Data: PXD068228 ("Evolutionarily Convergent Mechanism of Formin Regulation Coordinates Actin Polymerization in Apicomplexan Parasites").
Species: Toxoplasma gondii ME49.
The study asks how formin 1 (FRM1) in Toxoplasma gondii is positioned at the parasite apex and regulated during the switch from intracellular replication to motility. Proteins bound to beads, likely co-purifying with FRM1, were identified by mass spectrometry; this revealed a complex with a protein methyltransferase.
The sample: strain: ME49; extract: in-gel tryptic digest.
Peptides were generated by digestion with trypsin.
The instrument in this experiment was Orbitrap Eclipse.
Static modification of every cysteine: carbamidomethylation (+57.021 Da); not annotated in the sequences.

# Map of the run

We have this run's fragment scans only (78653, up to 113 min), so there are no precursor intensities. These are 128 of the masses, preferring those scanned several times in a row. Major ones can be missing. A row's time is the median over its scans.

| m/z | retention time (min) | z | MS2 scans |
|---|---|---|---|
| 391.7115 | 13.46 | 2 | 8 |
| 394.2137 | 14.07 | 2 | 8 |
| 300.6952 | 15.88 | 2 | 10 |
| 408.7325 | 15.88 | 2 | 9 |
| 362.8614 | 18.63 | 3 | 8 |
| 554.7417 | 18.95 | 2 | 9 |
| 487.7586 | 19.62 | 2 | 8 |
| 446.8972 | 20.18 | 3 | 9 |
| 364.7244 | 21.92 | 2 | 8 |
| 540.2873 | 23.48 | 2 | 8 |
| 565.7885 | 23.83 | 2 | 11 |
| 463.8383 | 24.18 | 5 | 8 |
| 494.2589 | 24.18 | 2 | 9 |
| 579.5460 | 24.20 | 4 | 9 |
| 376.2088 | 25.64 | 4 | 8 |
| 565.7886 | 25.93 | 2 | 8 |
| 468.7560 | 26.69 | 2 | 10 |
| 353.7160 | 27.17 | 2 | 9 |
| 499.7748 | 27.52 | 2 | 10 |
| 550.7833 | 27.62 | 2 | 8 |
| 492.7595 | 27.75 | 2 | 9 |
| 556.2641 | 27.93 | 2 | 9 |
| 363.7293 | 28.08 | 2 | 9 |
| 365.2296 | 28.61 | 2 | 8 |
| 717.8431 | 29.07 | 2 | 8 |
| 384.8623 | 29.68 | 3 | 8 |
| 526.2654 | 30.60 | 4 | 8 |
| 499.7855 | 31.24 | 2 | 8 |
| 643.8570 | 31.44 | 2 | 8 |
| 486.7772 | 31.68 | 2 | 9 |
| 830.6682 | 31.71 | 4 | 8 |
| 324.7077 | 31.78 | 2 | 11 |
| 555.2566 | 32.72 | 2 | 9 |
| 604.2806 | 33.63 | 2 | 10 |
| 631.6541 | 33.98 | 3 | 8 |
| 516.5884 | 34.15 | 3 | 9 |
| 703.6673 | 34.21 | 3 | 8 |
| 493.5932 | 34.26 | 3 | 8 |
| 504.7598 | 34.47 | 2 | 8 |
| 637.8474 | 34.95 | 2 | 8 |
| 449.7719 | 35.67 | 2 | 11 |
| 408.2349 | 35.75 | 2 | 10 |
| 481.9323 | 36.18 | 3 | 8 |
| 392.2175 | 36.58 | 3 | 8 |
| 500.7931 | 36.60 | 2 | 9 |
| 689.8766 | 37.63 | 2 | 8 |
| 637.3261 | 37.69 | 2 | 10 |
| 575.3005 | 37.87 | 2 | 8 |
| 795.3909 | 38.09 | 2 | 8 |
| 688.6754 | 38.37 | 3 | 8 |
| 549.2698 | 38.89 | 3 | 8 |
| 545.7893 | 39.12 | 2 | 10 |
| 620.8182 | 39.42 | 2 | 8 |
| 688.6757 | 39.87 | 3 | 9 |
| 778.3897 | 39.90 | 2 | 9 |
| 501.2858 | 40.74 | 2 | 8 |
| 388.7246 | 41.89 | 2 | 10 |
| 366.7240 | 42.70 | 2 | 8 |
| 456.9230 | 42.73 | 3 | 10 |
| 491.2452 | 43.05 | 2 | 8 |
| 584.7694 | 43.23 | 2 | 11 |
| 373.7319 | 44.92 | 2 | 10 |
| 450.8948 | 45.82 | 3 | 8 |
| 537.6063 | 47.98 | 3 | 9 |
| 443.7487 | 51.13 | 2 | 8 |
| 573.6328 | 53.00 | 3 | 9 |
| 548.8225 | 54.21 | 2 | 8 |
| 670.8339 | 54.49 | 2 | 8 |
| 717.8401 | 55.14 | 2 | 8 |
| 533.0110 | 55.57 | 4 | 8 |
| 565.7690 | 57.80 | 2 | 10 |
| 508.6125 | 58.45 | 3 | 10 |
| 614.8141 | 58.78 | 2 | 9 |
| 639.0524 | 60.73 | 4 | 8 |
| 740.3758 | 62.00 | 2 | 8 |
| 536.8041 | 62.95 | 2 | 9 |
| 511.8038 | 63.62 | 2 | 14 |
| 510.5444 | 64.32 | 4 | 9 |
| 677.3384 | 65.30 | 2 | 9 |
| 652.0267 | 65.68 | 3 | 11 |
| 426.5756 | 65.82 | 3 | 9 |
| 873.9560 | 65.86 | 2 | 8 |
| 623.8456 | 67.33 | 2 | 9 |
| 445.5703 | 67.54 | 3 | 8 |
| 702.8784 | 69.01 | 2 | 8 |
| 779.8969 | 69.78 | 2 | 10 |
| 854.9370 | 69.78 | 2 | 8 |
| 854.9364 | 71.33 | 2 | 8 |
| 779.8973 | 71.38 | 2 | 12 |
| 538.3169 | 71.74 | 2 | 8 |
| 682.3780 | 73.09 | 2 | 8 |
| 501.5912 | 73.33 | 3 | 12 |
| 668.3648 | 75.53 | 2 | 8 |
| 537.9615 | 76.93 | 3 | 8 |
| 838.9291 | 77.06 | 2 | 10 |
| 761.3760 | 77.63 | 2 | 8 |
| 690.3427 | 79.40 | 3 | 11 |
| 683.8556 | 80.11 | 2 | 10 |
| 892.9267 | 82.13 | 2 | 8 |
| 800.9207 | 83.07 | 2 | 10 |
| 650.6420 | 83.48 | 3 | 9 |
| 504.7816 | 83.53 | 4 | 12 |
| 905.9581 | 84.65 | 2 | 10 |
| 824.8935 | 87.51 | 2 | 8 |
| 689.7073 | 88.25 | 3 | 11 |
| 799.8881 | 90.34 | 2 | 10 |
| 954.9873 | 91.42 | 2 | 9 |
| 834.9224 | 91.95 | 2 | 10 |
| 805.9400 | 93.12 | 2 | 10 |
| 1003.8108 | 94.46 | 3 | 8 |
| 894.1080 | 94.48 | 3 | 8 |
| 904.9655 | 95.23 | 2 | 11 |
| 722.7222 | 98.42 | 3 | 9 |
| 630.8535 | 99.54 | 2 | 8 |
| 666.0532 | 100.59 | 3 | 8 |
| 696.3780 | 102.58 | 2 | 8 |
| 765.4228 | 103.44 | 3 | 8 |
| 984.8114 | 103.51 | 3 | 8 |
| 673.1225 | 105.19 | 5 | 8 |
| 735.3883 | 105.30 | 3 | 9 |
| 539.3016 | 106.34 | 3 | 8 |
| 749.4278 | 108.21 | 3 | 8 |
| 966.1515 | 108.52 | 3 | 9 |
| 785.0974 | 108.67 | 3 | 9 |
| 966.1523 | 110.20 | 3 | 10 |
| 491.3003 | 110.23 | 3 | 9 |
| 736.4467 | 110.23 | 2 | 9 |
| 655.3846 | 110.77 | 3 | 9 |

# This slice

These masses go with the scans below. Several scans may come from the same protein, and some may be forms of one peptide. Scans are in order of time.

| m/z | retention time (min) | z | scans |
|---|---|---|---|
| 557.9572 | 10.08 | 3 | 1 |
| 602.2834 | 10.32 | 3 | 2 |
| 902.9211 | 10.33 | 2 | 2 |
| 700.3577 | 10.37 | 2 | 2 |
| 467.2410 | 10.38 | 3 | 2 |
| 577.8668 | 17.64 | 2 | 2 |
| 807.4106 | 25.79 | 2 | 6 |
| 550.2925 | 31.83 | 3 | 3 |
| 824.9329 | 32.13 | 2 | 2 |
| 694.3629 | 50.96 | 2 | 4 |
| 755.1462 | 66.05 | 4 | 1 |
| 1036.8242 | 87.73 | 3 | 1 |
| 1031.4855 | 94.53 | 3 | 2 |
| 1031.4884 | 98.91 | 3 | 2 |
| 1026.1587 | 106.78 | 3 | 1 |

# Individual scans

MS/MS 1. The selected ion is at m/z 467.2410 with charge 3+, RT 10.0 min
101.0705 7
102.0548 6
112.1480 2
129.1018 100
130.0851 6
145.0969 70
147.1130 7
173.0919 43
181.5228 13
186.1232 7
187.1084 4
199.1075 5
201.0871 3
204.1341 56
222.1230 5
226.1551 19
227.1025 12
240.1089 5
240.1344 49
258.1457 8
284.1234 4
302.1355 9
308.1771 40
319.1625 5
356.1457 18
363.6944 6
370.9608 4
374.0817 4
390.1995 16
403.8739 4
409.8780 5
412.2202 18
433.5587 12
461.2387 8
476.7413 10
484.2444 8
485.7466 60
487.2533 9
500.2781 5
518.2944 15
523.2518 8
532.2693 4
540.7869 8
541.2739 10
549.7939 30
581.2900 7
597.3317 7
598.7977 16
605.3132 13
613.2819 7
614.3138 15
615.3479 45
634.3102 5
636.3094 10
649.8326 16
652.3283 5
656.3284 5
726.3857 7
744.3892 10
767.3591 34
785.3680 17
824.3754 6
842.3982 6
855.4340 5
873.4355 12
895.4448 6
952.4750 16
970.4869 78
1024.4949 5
Ions assigned:
imm. E: 102.05
y1-H2O: 129.10
y1-NH3: 130.09
a2: 145.10
y1: 147.11
b2: 173.09
y2-H2O: 186.12
y2-NH3: 187.11
PE-CO internal: 199.11
AE internal: 201.09
y2: 204.13
KP internal: 226.16
PE internal: 227.10
EK-H2O internal: 240.13
EK internal: 258.15
b3-H2O: 284.12
b3: 302.14
y6^2: 308.18
y3: 319.16
PEE internal: 356.15
y7-H2O^2: 363.69
y4: 390.20
y11^3: 409.88
b4-H2O: 412.22
y12^3: 433.56
parent-H2O^3: 461.24
y9-H2O^2: 476.74
EKPE internal: 484.24
y9^2: 485.75
y5: 518.29
y10-H2O^2: 540.79
y10^2: 549.79
PEEPK internal: 581.29
y6-H2O: 597.33
b11^2: 598.80
y11-H2O^2: 605.31
y11^2: 614.31
y6: 615.35
y12^2: 649.83
PEEPKA internal: 652.33
b6: 656.33
y7-H2O: 726.39
y7: 744.39
b7-H2O: 767.36
b7: 785.37
y8: 873.44
y9-H2O: 952.48
y9: 970.49
Peptide call: TAEKPEEPKADGK
Confidence: 99%

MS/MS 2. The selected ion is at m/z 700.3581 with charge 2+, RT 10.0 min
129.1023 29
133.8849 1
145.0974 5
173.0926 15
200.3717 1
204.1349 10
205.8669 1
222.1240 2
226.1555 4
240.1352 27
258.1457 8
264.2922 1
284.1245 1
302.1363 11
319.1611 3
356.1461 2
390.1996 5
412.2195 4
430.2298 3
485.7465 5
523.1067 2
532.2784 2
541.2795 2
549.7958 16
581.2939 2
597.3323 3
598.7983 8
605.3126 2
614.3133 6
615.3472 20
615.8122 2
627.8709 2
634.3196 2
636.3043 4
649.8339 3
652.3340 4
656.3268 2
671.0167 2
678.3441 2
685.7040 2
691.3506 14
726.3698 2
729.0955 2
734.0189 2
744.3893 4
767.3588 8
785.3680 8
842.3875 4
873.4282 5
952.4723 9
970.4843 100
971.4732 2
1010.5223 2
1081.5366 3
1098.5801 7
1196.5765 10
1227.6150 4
Same neutral mass as scan 1, in a different charge state and at about the same time. Recurring here: scan 1's y6, y7, y8, y9, y9^2, y10^2, y11^2 and y12^2.
Ions assigned:
y1-H2O: 129.10
a2: 145.10
b2: 173.09
y2: 204.13
KP internal: 226.16
EK-H2O internal: 240.14
EK internal: 258.15
b3-H2O: 284.12
b3: 302.14
y3: 319.16
PEE internal: 356.15
y4: 390.20
b4-H2O: 412.22
b4: 430.23
y9^2: 485.75
b10-H2O^2: 532.28
b10^2: 541.28
y10^2: 549.80
PEEPK internal: 581.29
y6-H2O: 597.33
b11^2: 598.80
y11-H2O^2: 605.31
y11^2: 614.31
y6: 615.35
y12^2: 649.83
PEEPKA internal: 652.33
b6: 656.33
parent-H2O^2: 691.35
y7-H2O: 726.37
y7: 744.39
b7-H2O: 767.36
b7: 785.37
y8: 873.43
y9-H2O: 952.47
y9: 970.48
b9: 1010.52
y10: 1098.58
b11: 1196.58
y11: 1227.62
Peptide call: TAEKPEEPKADGK
Confidence: 99%

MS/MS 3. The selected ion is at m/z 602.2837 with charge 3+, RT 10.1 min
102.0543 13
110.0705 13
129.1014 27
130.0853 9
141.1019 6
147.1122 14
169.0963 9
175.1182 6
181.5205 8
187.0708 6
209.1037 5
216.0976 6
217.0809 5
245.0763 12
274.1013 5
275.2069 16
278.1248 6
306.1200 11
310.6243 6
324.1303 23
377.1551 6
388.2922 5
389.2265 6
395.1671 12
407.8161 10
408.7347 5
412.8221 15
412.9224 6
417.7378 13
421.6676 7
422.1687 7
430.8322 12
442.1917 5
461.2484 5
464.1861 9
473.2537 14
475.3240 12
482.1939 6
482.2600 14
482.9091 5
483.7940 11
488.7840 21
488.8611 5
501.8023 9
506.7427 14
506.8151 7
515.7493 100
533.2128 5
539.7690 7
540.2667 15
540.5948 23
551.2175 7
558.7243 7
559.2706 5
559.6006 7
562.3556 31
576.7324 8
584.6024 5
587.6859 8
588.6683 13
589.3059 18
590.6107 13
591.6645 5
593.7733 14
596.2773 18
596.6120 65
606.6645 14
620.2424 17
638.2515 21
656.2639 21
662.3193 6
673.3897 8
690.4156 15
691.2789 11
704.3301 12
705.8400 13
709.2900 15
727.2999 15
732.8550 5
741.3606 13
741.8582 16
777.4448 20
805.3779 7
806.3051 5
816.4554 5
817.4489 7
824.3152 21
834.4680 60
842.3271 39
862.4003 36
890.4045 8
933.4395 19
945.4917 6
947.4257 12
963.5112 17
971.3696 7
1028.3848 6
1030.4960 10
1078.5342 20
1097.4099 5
Ions assigned:
a1: 102.05
imm. H: 110.07
y1-H2O: 129.10
y1-NH3: 130.09
y1: 147.11
b2: 187.07
HA internal: 209.10
SQ internal: 216.10
DE-CO internal: 217.08
DE internal: 245.08
SAD internal: 274.10
y2: 275.21
b3-H2O: 306.12
b3: 324.13
b4-H2O: 377.16
y3: 388.29
y7^2: 389.23
b4: 395.17
y8-H2O^2: 408.73
y8^2: 417.74
b9^2: 421.67
b9^2 13C: 422.17
b5-H2O: 464.19
y9-H2O^2: 473.25
y4: 475.32
b5: 482.19
y9^2: 482.26
y10^2: 539.77
b6-H2O: 551.22
y17^3: 559.27
y17^3 13C: 559.60
y5: 562.36
parent-H2O^3: 596.28
parent-NH3^3: 596.61
b7-H2O: 638.25
b7: 656.26
y13^2: 662.32
y6-NH3: 673.39
y6: 690.42
y14^2: 705.84
b8: 727.30
y15^2: 741.36
y15^2 13C: 741.86
y7: 777.44
y8-H2O: 816.46
y8-NH3: 817.45
b9-H2O: 824.32
y8: 834.47
b9: 842.33
y9-H2O: 945.49
y9: 963.51
b10: 971.37
b11: 1028.38
y10: 1078.53
b12-H2O: 1097.41
Peptide call: EGHASSSADEGSQSSLKK
Confidence: 99%

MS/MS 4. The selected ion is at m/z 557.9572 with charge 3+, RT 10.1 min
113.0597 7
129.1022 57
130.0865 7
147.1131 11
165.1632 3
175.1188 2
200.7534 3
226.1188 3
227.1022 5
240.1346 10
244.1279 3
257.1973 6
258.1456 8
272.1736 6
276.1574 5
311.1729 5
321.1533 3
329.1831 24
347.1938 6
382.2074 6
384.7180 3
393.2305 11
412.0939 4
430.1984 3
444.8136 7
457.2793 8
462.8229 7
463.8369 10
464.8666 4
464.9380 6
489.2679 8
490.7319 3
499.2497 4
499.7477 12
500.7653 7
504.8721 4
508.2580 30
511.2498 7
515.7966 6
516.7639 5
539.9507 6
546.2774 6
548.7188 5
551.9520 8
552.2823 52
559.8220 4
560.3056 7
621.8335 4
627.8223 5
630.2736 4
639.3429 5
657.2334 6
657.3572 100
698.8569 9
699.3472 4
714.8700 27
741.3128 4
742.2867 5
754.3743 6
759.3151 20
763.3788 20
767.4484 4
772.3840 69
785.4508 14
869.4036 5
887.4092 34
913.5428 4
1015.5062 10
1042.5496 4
Ions assigned:
y1-H2O: 129.10
y1-NH3: 130.09
y1: 147.11
b2-H2O: 226.12
b2-NH3: 227.10
PAA internal: 240.13
b2: 244.13
KK internal: 257.20
y2-H2O: 258.15
y2: 276.16
PAAA internal: 311.17
y7^2: 329.18
y3: 347.19
PAAAA internal: 382.21
y8-NH3^2: 384.72
y8^2: 393.23
b4: 430.20
y9^2: 457.28
y5: 489.27
b9-H2O^2: 499.25
b9-NH3^2: 499.75
b9^2: 508.26
PAAAAE internal: 511.25
parent-H2O^3: 551.95
parent-NH3^3: 552.28
y6: 560.31
y12^2: 621.83
b12^2: 627.82
b6: 630.27
y7-H2O: 639.34
y7: 657.36
b14^2: 698.86
y14^2: 714.87
b7-H2O: 741.31
b7-NH3: 742.29
b15-H2O^2: 754.37
b7: 759.32
b15^2: 763.38
y8-H2O: 767.45
y15^2: 772.38
y8: 785.45
b8-H2O: 869.40
b8: 887.41
y9: 913.54
b9: 1015.51
Peptide call: KDGEEAEKKPAAAAEK
Confidence: 99%

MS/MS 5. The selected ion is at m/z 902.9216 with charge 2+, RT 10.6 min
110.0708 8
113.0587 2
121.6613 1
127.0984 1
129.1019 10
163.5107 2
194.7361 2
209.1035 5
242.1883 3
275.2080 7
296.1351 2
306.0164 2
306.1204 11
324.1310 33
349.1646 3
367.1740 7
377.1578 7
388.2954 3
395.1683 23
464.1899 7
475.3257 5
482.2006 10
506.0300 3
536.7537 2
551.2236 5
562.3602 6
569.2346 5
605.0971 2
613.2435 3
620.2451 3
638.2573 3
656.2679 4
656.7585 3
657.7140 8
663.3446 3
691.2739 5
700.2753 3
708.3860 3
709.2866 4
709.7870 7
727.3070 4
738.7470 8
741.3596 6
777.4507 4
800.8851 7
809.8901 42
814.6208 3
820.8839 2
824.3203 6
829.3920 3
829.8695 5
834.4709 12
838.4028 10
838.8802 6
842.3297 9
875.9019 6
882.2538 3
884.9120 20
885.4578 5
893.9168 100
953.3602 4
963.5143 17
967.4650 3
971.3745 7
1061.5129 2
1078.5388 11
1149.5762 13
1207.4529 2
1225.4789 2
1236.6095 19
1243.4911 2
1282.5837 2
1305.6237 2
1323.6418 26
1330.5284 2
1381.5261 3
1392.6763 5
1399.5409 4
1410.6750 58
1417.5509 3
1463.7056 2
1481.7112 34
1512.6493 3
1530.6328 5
The same neutral mass as scan 3, in a different charge state. Recurring here: scan 3's y3, y4, y5, y7, y8, y9, y10 and y15^2.
Ions assigned:
imm. H: 110.07
y1-H2O: 129.10
HA internal: 209.10
LK internal: 242.19
y2: 275.21
a3: 296.14
b3-H2O: 306.12
b3: 324.13
a4: 367.17
b4-H2O: 377.16
y3: 388.30
b4: 395.17
b5-H2O: 464.19
y4: 475.33
b5: 482.20
b6-H2O: 551.22
y5: 562.36
b6: 569.23
b13-H2O^2: 613.24
b7-H2O: 638.26
b7: 656.27
b14-H2O^2: 656.76
b15-H2O^2: 700.28
b15^2: 709.29
b15^2 13C: 709.79
b8: 727.31
y15^2: 741.36
y7: 777.45
y16-H2O^2: 800.89
y16^2: 809.89
b9-H2O: 824.32
y17-H2O^2: 829.39
b17^2: 829.87
y8: 834.47
y17^2: 838.40
b9: 842.33
parent-H2O^2: 893.92
b10-H2O: 953.36
y9: 963.51
b10: 971.37
y10-NH3: 1061.51
y10: 1078.54
y11: 1149.58
b13-H2O: 1225.48
y12: 1236.61
b13: 1243.49
y13-H2O: 1305.62
y13: 1323.64
b14: 1330.53
y14-H2O: 1392.68
b15-H2O: 1399.54
y14: 1410.68
b15: 1417.55
y15-H2O: 1463.71
y15: 1481.71
b16: 1530.63
Peptide call: EGHASSSADEGSQSSLKK
Confidence: 99%

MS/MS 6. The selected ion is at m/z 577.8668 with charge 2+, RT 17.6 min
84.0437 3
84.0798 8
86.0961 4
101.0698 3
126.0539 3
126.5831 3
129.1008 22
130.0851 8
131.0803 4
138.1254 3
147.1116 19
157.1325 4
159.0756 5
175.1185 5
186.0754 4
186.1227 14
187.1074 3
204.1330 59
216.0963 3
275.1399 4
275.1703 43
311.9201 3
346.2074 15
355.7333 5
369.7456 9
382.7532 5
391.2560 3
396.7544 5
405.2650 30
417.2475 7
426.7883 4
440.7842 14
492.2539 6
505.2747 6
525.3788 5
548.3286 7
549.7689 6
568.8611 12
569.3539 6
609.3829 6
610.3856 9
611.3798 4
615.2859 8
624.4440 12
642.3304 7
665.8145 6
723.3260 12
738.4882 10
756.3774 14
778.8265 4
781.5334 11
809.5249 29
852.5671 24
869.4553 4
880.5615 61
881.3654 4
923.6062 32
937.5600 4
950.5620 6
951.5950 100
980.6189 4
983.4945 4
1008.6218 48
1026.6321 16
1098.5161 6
Ions assigned:
imm. K-NH3: 84.08
imm. L/I: 86.10
y1-H2O: 129.10
y1-NH3: 130.09
y1: 147.11
a2: 157.13
y2-H2O: 186.12
y2-NH3: 187.11
y2: 204.13
y3: 275.17
y4: 346.21
b7^2: 369.75
b8-NH3^2: 396.75
b8^2: 405.27
y5: 417.25
b9^2: 440.78
b5: 525.38
parent-H2O^2: 568.86
parent-NH3^2: 569.35
b6: 624.44
b7: 738.49
a8: 781.53
b8: 809.52
a9: 852.57
b9: 880.56
a10: 923.61
b10: 951.60
a11: 980.62
b11: 1008.62
Peptide call: ALVK[Trimethyl]AVNAAAGK
Confidence: 85%
Close rivals: another sequence or form - 15%

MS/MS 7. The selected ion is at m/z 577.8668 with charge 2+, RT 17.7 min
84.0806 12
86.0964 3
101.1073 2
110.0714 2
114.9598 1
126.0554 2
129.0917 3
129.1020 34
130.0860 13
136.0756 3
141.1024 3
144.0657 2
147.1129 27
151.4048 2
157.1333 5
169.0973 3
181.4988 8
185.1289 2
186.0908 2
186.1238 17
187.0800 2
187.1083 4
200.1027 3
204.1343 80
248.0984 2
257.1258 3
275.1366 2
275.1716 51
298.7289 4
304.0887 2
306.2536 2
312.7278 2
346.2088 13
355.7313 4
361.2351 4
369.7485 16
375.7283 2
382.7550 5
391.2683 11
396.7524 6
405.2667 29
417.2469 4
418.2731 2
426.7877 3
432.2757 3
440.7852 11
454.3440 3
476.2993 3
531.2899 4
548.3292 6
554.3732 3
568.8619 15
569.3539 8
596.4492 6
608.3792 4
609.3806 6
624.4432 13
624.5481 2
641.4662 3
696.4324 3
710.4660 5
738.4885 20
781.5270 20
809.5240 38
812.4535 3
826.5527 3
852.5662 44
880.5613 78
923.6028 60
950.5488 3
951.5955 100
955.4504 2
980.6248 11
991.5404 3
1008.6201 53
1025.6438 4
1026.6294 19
The same precursor as scan 6 and at about the same time. Recurring here: scan 6's b9^2, b10, b11, y1, y2, y3, y4 and y5.
Ions assigned:
imm. K-NH3: 84.08
imm. L/I: 86.10
imm. K: 101.11
y1-H2O: 129.10
y1-NH3: 130.09
y1: 147.11
a2: 157.13
b2: 185.13
y2-H2O: 186.12
y2-NH3: 187.11
AAG internal: 200.10
y2: 204.13
NAA internal: 257.13
y3: 275.17
b6^2: 312.73
y4: 346.21
b7-NH3^2: 361.24
b7^2: 369.75
b8-NH3^2: 396.75
b8^2: 405.27
y5: 417.25
b9-NH3^2: 432.28
b9^2: 440.79
b4: 454.34
b10^2: 476.30
y6: 531.29
parent-H2O^2: 568.86
parent-NH3^2: 569.35
a6: 596.45
b6: 624.44
b7: 738.49
a8: 781.53
b8: 809.52
a9: 852.57
b9: 880.56
a10: 923.60
b10: 951.60
a11: 980.62
b11: 1008.62
Peptide call: ALVK[Trimethyl]AVNAAAGK
Confidence: 80%
Close rivals: another sequence or form - 20%

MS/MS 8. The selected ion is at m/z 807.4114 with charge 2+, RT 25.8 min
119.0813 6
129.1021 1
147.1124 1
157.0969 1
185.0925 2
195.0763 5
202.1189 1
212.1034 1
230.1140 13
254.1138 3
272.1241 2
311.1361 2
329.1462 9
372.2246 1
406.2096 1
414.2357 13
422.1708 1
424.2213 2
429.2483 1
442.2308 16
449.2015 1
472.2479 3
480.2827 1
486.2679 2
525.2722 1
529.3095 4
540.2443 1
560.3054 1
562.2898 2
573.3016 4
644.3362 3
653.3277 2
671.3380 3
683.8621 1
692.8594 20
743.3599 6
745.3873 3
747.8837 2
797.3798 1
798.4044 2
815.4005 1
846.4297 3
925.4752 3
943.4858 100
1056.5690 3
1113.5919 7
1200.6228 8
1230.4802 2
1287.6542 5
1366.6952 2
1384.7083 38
Ions assigned:
y1-H2O: 129.10
y1: 147.11
PS-CO internal: 157.10
PS internal: 185.09
a2: 202.12
b2-H2O: 212.10
b2: 230.11
PSS-H2O internal: 254.11
PSS internal: 272.12
PSSG internal: 329.15
y4: 372.22
y5: 429.25
PSSGI internal: 442.23
y11^2: 472.25
y6: 486.27
b6-H2O: 540.24
y7: 573.30
y8: 644.34
b7-H2O: 653.33
b7: 671.34
y16^2: 692.86
y9: 745.39
y17-H2O^2: 747.88
parent-H2O^2: 798.40
y10: 846.43
y11-H2O: 925.48
y11: 943.49
y12: 1056.57
y13: 1113.59
y14: 1200.62
y15: 1287.65
y16-H2O: 1366.70
y16: 1384.71
Peptide call: TQPSSGIPTTASGGGPAK
Confidence: 99%

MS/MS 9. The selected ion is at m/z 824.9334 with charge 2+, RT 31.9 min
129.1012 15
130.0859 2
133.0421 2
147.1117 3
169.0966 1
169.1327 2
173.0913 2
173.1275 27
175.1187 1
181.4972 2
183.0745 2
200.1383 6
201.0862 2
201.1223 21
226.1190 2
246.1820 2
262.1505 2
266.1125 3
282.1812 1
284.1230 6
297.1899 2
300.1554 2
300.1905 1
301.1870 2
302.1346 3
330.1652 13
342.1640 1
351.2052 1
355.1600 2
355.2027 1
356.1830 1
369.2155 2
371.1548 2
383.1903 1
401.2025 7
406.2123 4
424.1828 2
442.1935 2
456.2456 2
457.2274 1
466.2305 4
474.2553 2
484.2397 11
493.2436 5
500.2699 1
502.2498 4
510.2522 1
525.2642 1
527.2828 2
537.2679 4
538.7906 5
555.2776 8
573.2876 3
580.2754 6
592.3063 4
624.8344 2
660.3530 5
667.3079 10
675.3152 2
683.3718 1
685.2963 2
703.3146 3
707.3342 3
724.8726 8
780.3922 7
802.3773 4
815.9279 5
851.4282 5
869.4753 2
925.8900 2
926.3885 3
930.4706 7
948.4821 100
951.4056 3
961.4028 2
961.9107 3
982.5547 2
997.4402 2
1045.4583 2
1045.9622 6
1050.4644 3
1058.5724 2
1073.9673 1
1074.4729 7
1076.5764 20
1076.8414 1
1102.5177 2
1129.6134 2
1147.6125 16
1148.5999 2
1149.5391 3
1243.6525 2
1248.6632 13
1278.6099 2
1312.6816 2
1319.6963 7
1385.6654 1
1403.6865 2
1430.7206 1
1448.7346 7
Ions assigned:
y1-H2O: 129.10
y1-NH3: 130.09
imm. C(cam): 133.04
y1: 147.11
PA internal: 169.10
AT internal: 173.09
a2: 173.13
EA-H2O internal: 183.07
AK internal: 200.14
EA internal: 201.09
b2: 201.12
y2: 246.18
PAL internal: 282.18
EAT-H2O internal: 284.12
AKP internal: 297.19
TAK internal: 301.19
EAT internal: 302.13
b3: 330.17
PALS internal: 369.22
b4-H2O: 383.19
b4: 401.20
y3: 406.21
PALSS internal: 456.25
y9-NH3^2: 466.23
a5: 474.26
b5-H2O: 484.24
y4: 493.24
b5: 502.25
y10^2: 538.79
b6-H2O: 555.28
b6: 573.29
y5: 580.28
y12^2: 624.83
y13^2: 660.35
y6: 667.31
b7-H2O: 683.37
y14^2: 724.87
y7: 780.39
parent-H2O^2: 815.93
y8: 851.43
b9: 869.48
y9-H2O: 930.47
y9: 948.48
b10: 982.55
y10-H2O: 1058.57
y10: 1076.58
y11: 1147.61
b13: 1243.65
y12: 1248.66
y13: 1319.70
b14-H2O: 1385.67
b14: 1403.69
y14-H2O: 1430.72
y14: 1448.73
Peptide call: SIEATAKPALSSSCVK
Confidence: 99%

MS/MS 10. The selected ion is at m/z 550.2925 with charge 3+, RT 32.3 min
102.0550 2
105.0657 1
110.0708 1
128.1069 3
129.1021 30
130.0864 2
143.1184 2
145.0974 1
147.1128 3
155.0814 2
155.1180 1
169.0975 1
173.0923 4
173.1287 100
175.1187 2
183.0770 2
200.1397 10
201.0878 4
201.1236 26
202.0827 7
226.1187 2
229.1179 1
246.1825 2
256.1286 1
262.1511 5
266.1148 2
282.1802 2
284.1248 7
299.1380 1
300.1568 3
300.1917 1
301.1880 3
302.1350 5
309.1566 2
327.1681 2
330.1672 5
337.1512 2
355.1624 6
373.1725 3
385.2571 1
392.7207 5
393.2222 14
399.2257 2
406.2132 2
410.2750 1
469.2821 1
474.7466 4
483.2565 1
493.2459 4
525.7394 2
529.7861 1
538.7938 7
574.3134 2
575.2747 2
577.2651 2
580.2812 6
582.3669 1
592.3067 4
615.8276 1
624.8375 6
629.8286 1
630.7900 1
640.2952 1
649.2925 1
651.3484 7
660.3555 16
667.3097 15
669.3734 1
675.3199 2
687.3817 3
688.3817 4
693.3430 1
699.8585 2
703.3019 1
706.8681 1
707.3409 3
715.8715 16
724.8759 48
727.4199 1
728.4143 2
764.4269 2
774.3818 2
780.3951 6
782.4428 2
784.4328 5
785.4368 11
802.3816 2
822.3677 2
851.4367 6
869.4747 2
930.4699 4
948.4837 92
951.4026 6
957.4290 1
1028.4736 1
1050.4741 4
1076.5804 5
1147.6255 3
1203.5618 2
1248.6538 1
Same neutral mass as scan 9, in a different charge state and at about the same time. The peaks in common include that scan's y8, y9, y10, y10^2, y11, y12^2, y13^2 and y14^2.
Ions assigned:
imm. E: 102.06
y1-H2O: 129.10
y1-NH3: 130.09
AT-CO internal: 145.10
y1: 147.11
AT-H2O internal: 155.08
PA internal: 169.10
AT internal: 173.09
a2: 173.13
EA-H2O internal: 183.08
AK internal: 200.14
EA internal: 201.09
b2: 201.12
y2: 246.18
PAL internal: 282.18
EAT-H2O internal: 284.12
TAK internal: 301.19
EAT internal: 302.14
b3: 330.17
EATA internal: 373.17
y3: 406.21
KPAL internal: 410.28
y9^2: 474.75
y4: 493.25
y10-H2O^2: 529.79
y10^2: 538.79
y11^2: 574.31
y5: 580.28
y12-H2O^2: 615.83
y12^2: 624.84
y13-H2O^2: 651.35
y13^2: 660.36
y6: 667.31
b14-H2O^2: 693.34
y14-H2O^2: 715.87
y14^2: 724.88
y7: 780.40
y8: 851.44
b9: 869.47
y9-H2O: 930.47
y9: 948.48
y10: 1076.58
y11: 1147.63
Peptide call: SIEATAKPALSSSCVK
Confidence: 99%
Looks chimeric with: TVVAEVVEDDSKDSR, 3+, precursor 550.27. Ions: y1 175.12, y2 262.15, b3 300.19, y5 592.31, y7 822.37, y8 951.40, y9 1050.47

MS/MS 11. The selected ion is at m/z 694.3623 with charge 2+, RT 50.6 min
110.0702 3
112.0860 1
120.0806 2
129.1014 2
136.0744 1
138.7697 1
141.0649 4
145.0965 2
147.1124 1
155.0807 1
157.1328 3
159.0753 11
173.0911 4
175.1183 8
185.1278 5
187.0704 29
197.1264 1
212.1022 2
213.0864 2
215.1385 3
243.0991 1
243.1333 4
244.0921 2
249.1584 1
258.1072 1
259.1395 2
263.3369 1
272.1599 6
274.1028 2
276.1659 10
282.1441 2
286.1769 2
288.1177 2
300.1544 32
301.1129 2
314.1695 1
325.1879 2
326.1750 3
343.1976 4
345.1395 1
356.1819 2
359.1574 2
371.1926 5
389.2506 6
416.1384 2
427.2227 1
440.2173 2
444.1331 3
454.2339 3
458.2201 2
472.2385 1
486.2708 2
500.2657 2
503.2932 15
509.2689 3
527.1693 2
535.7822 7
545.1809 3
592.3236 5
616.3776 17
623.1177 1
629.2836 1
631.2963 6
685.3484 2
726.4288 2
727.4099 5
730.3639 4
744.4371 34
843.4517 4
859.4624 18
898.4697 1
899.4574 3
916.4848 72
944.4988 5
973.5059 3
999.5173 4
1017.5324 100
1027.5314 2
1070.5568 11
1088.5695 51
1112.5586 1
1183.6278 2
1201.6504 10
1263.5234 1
Ions assigned:
imm. R-NH3: 112.09
AT-CO internal: 145.10
AT-H2O internal: 155.08
LA-CO internal: 157.13
a2: 159.08
AT internal: 173.09
y1: 175.12
LA internal: 185.13
b2: 187.07
IT-H2O internal: 197.13
IT internal: 215.14
EL internal: 243.13
DQ internal: 244.09
y2-NH3: 259.14
a3: 272.16
TGD internal: 274.10
y2: 276.17
b3-H2O: 282.14
LAT internal: 286.18
b3: 300.15
GDQ internal: 301.11
ELA internal: 314.17
a4: 343.20
ATGD internal: 345.14
b4: 371.19
y3: 389.25
b5-H2O: 454.23
b5: 472.24
y4-NH3: 486.27
y9-H2O^2: 500.27
y4: 503.29
y9^2: 509.27
y10-H2O^2: 535.78
y11-H2O^2: 592.32
y5: 616.38
y6-H2O: 726.43
y6-NH3: 727.41
y6: 744.44
y7: 859.46
y8-H2O: 898.47
y8-NH3: 899.46
y8: 916.48
y9-H2O: 999.52
y9: 1017.53
y10-H2O: 1070.56
y10: 1088.57
b11: 1112.56
y11: 1201.65
Peptide call: GELATGDQLNITR
Confidence: 99%

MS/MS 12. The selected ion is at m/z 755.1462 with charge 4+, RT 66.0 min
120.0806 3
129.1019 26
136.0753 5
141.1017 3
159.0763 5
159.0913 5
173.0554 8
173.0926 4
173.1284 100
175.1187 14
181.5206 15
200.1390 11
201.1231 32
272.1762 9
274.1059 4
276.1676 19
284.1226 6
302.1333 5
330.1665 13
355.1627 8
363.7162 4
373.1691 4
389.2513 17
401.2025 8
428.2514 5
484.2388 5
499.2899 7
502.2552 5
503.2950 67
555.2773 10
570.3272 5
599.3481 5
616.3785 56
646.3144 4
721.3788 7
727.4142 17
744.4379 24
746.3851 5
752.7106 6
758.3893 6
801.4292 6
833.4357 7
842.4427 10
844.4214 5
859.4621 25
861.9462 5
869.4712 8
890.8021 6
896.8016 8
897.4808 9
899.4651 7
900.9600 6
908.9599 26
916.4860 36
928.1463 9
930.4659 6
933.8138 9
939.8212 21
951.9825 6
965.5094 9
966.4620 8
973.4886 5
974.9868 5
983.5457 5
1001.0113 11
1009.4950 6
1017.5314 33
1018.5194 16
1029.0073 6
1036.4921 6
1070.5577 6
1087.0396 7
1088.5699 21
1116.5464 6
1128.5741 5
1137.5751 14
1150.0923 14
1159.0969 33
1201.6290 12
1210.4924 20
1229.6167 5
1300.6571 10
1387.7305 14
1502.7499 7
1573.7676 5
Compared with scan 10, this peptide measures about 1368.70 Da heavier. The peaks in common include scan 10's b2, b3 and b9. Moved by the same mass, divided by the ion's charge: that scan's y9^2 to 1159.10 (y22^2 here).
Ions assigned:
TG internal: 159.08
GD internal: 173.06
AT internal: 173.09
a2: 173.13
y1: 175.12
AK internal: 200.14
b2: 201.12
TGD internal: 274.11
y2: 276.17
EAT-H2O internal: 284.12
EAT internal: 302.13
b3: 330.17
y6-H2O^2: 363.72
EATA internal: 373.17
y3: 389.25
b4: 401.20
KGEL internal: 428.25
b5-H2O: 484.24
b5: 502.26
y4: 503.30
b6-H2O: 555.28
y5-NH3: 599.35
y5: 616.38
y6-NH3: 727.41
y6: 744.44
y7-NH3: 842.44
y7: 859.46
b9: 869.47
y26^3: 896.80
y8-NH3: 899.47
b18^2: 908.96
y8: 916.49
y27^3: 939.82
b19^2: 965.51
y18^2: 974.99
b20^2: 1001.01
y19-H2O^2: 1009.50
y9: 1017.53
y19^2: 1018.52
y10-H2O: 1070.56
y10: 1088.57
b23-H2O^2: 1128.57
b23^2: 1137.58
y22-H2O^2: 1150.09
y22^2: 1159.10
y25-NH3^2: 1300.66
y13: 1387.73
b15: 1502.75
Peptide call: SIEATAKPALSSSCVKGELATGDQLNITR
Confidence: 99%

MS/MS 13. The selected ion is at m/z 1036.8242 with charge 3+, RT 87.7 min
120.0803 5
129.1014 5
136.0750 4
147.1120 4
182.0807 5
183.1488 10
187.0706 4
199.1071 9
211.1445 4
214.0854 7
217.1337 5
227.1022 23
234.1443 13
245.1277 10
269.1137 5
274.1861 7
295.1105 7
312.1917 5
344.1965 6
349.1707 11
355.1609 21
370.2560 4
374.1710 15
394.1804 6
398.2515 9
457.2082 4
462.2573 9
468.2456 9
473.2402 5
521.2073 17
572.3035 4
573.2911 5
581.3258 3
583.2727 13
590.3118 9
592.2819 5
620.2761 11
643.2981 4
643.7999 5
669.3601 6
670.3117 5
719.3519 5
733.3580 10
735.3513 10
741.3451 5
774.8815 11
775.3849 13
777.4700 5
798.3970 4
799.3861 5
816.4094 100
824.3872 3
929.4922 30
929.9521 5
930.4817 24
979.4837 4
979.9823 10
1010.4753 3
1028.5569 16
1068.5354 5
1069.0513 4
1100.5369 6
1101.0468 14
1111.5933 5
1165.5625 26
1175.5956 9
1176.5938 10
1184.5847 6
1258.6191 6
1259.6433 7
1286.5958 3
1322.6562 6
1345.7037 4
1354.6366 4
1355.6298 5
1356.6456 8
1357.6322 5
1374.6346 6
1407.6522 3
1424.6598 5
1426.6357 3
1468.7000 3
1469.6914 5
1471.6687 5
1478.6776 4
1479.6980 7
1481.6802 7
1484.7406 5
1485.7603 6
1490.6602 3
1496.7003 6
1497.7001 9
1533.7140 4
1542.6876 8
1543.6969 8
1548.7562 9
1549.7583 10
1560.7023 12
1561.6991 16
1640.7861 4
Ions assigned:
imm. F: 120.08
y1-H2O: 129.10
y1: 147.11
b2: 187.07
y2: 234.14
PIT internal: 312.19
y3: 349.17
PEQ internal: 355.16
PEF internal: 374.17
FM[Oxidation]V internal: 394.18
y4: 462.26
LPEQ internal: 468.25
PEFM[Oxidation] internal: 521.21
y5-H2O: 572.30
y5-NH3: 573.29
PEQID internal: 583.27
y5: 590.31
PEFM[Oxidation]V internal: 620.28
y6: 719.35
PEFM[Oxidation]VL internal: 733.36
y13^2: 774.88
y13^2 13C: 775.38
y7-H2O: 798.40
y7-NH3: 799.39
y7: 816.41
y8: 929.49
y9: 1028.56
y10-CH4SO: 1111.59
y10: 1175.60
y10 13C: 1176.59
y11: 1322.66
y24^2: 1356.65
b14-H2O: 1471.67
b27^2: 1481.68
b15-CH4SO: 1496.70
b15-CH4SO 13C: 1497.70
b15-H2O: 1542.69
b15-H2O 13C: 1543.70
y13: 1548.76
y13 13C: 1549.76
b15: 1560.70
b15 13C: 1561.70
Peptide call: GEPITIM[Oxidation]HDFTSGSAPEFM[Oxidation]VLPEQIDSK
Confidence: 99%

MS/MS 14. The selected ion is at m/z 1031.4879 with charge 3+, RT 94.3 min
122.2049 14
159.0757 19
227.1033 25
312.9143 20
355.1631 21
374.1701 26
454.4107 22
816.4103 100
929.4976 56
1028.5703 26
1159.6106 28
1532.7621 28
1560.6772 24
Relative to scan 13, the neutral mass is about 16.01 Da lighter. Shared peaks include scan 13's b15, y7, y8 and y9. Moved by the same mass: scan 13's y10 to 1159.61, y13 to 1532.76.
Ions assigned:
a2: 159.08
EP internal: 227.10
PEQ internal: 355.16
PEF internal: 374.17
y7: 816.41
y8: 929.50
y9: 1028.57
y10: 1159.61
y13: 1532.76
b15: 1560.68
Peptide call: GEPITIM[Oxidation]HDFTSGSAPEFMVLPEQIDSK
Confidence: 60%
Close rivals: another sequence or form - 40%

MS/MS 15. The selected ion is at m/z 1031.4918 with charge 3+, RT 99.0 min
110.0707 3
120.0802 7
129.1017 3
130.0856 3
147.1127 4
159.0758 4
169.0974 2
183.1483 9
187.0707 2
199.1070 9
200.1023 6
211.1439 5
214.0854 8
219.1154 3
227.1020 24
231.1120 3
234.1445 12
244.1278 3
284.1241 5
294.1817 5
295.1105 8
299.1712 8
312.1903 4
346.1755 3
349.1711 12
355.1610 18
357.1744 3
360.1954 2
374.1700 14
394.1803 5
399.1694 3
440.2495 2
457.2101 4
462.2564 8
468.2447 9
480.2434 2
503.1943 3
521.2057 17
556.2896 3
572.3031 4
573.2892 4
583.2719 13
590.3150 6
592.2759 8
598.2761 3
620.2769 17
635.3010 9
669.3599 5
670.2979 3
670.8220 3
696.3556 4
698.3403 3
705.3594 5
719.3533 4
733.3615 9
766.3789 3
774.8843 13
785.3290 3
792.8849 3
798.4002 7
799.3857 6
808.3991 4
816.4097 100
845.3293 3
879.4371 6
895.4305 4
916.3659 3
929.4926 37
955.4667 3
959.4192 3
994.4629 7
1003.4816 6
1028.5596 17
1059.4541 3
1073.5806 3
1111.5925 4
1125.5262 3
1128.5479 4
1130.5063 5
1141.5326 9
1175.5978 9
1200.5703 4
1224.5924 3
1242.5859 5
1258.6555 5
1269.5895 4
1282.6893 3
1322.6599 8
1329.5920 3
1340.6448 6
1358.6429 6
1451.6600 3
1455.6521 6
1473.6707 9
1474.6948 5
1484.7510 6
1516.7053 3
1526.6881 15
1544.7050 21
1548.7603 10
Relative to scan 13, this peptide measures about 16.00 Da lighter. Recurring here: that scan's y6, y7, y8, y9, y10, y11, y13 and y13^2. Shifted by that mass: that scan's b15 to 1544.71.
Ions assigned:
imm. H: 110.07
imm. F: 120.08
y1-H2O: 129.10
y1-NH3: 130.09
y1: 147.11
a2: 159.08
AP internal: 169.10
PI-CO internal: 183.15
b2: 187.07
EP-CO internal: 199.11
PI internal: 211.14
EP internal: 227.10
y2: 234.14
b3: 284.12
PIT-H2O internal: 294.18
FM[Oxidation] internal: 295.11
PIT internal: 312.19
y3: 349.17
PEQ internal: 355.16
QID internal: 357.17
M[Oxidation]VL internal: 360.20
PEF internal: 374.17
FM[Oxidation]V internal: 394.18
y4: 462.26
LPEQ internal: 468.24
b5-H2O: 480.24
PEFM[Oxidation] internal: 521.21
y5-H2O: 572.30
y5-NH3: 573.29
PEQID internal: 583.27
y5: 590.32
PEFM[Oxidation]V internal: 620.28
y6: 719.35
PEFM[Oxidation]VL internal: 733.36
y13^2: 774.88
y7-H2O: 798.40
y7-NH3: 799.39
y7: 816.41
b8: 879.44
y8: 929.49
b9: 994.46
y9: 1028.56
y10-CH4SO: 1111.59
b10: 1141.53
y10: 1175.60
b11: 1242.59
y11: 1322.66
b14-H2O: 1455.65
b14: 1473.67
a15: 1516.71
b15-H2O: 1526.69
b15: 1544.71
y13: 1548.76
Peptide call: GEPITIMHDFTSGSAPEFM[Oxidation]VLPEQIDSK
Confidence: 99%

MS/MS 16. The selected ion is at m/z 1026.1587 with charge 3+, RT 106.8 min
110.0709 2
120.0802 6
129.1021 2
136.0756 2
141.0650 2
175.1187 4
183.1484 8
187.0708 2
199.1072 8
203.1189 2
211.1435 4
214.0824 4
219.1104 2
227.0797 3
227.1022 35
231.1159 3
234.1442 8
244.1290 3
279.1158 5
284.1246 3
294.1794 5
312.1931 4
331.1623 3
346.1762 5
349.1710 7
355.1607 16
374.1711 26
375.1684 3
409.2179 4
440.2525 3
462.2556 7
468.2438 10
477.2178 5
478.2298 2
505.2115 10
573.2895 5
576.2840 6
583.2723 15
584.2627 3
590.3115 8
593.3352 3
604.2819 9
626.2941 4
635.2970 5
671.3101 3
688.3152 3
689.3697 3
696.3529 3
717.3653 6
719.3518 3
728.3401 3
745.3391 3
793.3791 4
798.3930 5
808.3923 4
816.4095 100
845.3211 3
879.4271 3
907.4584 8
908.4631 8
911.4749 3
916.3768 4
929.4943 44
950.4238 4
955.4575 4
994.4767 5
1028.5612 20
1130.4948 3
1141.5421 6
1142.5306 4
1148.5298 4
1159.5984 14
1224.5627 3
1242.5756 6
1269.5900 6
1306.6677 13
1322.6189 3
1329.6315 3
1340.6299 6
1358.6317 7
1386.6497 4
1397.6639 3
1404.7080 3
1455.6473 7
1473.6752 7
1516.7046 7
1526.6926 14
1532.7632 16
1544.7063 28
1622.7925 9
Against scan 15, this peptide measures about 16.00 Da lighter. Recurring here: scan 15's y2, y3, y4, y5, y6, y7, y8 and y9. Shifted by that mass: that scan's y10 to 1159.60, y11 to 1306.67, y13 to 1532.76.
Ions assigned:
imm. H: 110.07
imm. F: 120.08
y1-H2O: 129.10
PI-CO internal: 183.15
b2: 187.07
EP-CO internal: 199.11
MV-CO internal: 203.12
PI internal: 211.14
EP internal: 227.10
MV internal: 231.12
y2: 234.14
FM internal: 279.12
b3: 284.12
PIT-H2O internal: 294.18
PIT internal: 312.19
y3-H2O: 331.16
TIM internal: 346.18
y3: 349.17
PEQ internal: 355.16
PEF internal: 374.17
y4: 462.26
LPEQ internal: 468.24
PEFM internal: 505.21
y5-NH3: 573.29
PEQID internal: 583.27
y5: 590.31
b6-H2O: 593.34
PEFMV internal: 604.28
PEFMVL internal: 717.37
y6: 719.35
b14-H2O^2: 728.34
y7-H2O: 798.39
y7: 816.41
b8: 879.43
y8-H2O: 911.47
y8: 929.49
b18-H2O^2: 950.42
b9: 994.48
y9: 1028.56
b10: 1141.54
y10: 1159.60
b11-H2O: 1224.56
b11: 1242.58
y11: 1306.67
b12: 1329.63
y24^2: 1340.63
a13: 1358.63
b13: 1386.65
b14-H2O: 1455.65
b14: 1473.68
a15: 1516.70
b15-H2O: 1526.69
y13: 1532.76
b15: 1544.71
Peptide call: GEPITIMHDFTSGSAPEFMVLPEQIDSK
Confidence: 99%

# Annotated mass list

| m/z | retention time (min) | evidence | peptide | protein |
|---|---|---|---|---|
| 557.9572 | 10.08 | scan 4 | KDGEEAEKKPAAAAEK | Uncharacterized protein (S8G0I2) |
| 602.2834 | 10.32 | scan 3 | EGHASSSADEGSQSSLKK | Uncharacterized protein (S8G0I2) |
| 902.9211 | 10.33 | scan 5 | EGHASSSADEGSQSSLKK | Uncharacterized protein (S8G0I2) |
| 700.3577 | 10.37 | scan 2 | TAEKPEEPKADGK | Uncharacterized protein (S8G0I2) |
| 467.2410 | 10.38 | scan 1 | TAEKPEEPKADGK | Uncharacterized protein (S8G0I2) |
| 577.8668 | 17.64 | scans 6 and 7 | ALVK[Trimethyl]AVNAAAGK | Uncharacterized protein (S8G0I2) |
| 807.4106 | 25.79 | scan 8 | TQPSSGIPTTASGGGPAK | Uncharacterized protein (S8G0I2) |
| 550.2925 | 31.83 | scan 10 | SIEATAKPALSSSCVK | Uncharacterized protein (S8G0I2) |
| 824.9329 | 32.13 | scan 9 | SIEATAKPALSSSCVK | Uncharacterized protein (S8G0I2) |
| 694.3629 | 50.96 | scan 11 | GELATGDQLNITR | Uncharacterized protein (S8G0I2) |
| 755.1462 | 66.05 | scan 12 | SIEATAKPALSSSCVKGELATGDQLNITR | Uncharacterized protein (S8G0I2) |
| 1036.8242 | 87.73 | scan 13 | GEPITIM[Oxidation]HDFTSGSAPEFM[Oxidation]VLPEQIDSK | Uncharacterized protein (S8G0I2) |
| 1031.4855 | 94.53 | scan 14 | GEPITIM[Oxidation]HDFTSGSAPEFMVLPEQIDSK (uncertain) | Uncharacterized protein (S8G0I2), if the peptide is right |
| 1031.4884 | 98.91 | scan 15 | GEPITIMHDFTSGSAPEFM[Oxidation]VLPEQIDSK | Uncharacterized protein (S8G0I2) |
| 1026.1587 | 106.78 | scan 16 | GEPITIMHDFTSGSAPEFMVLPEQIDSK | Uncharacterized protein (S8G0I2) |

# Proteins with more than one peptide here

- Scans 1, 2, 3, 4, 5, 6, 8, 9, 10, 11, 12, 13, 15 and 16: 9 peptides of Uncharacterized protein (TGME49_248740, S8G0I2). These scans cover residues 550-562, 571-582, 584-617, 818-835 and 871-927 of its 1241 residues. Scans 7 and 14 may belong here too.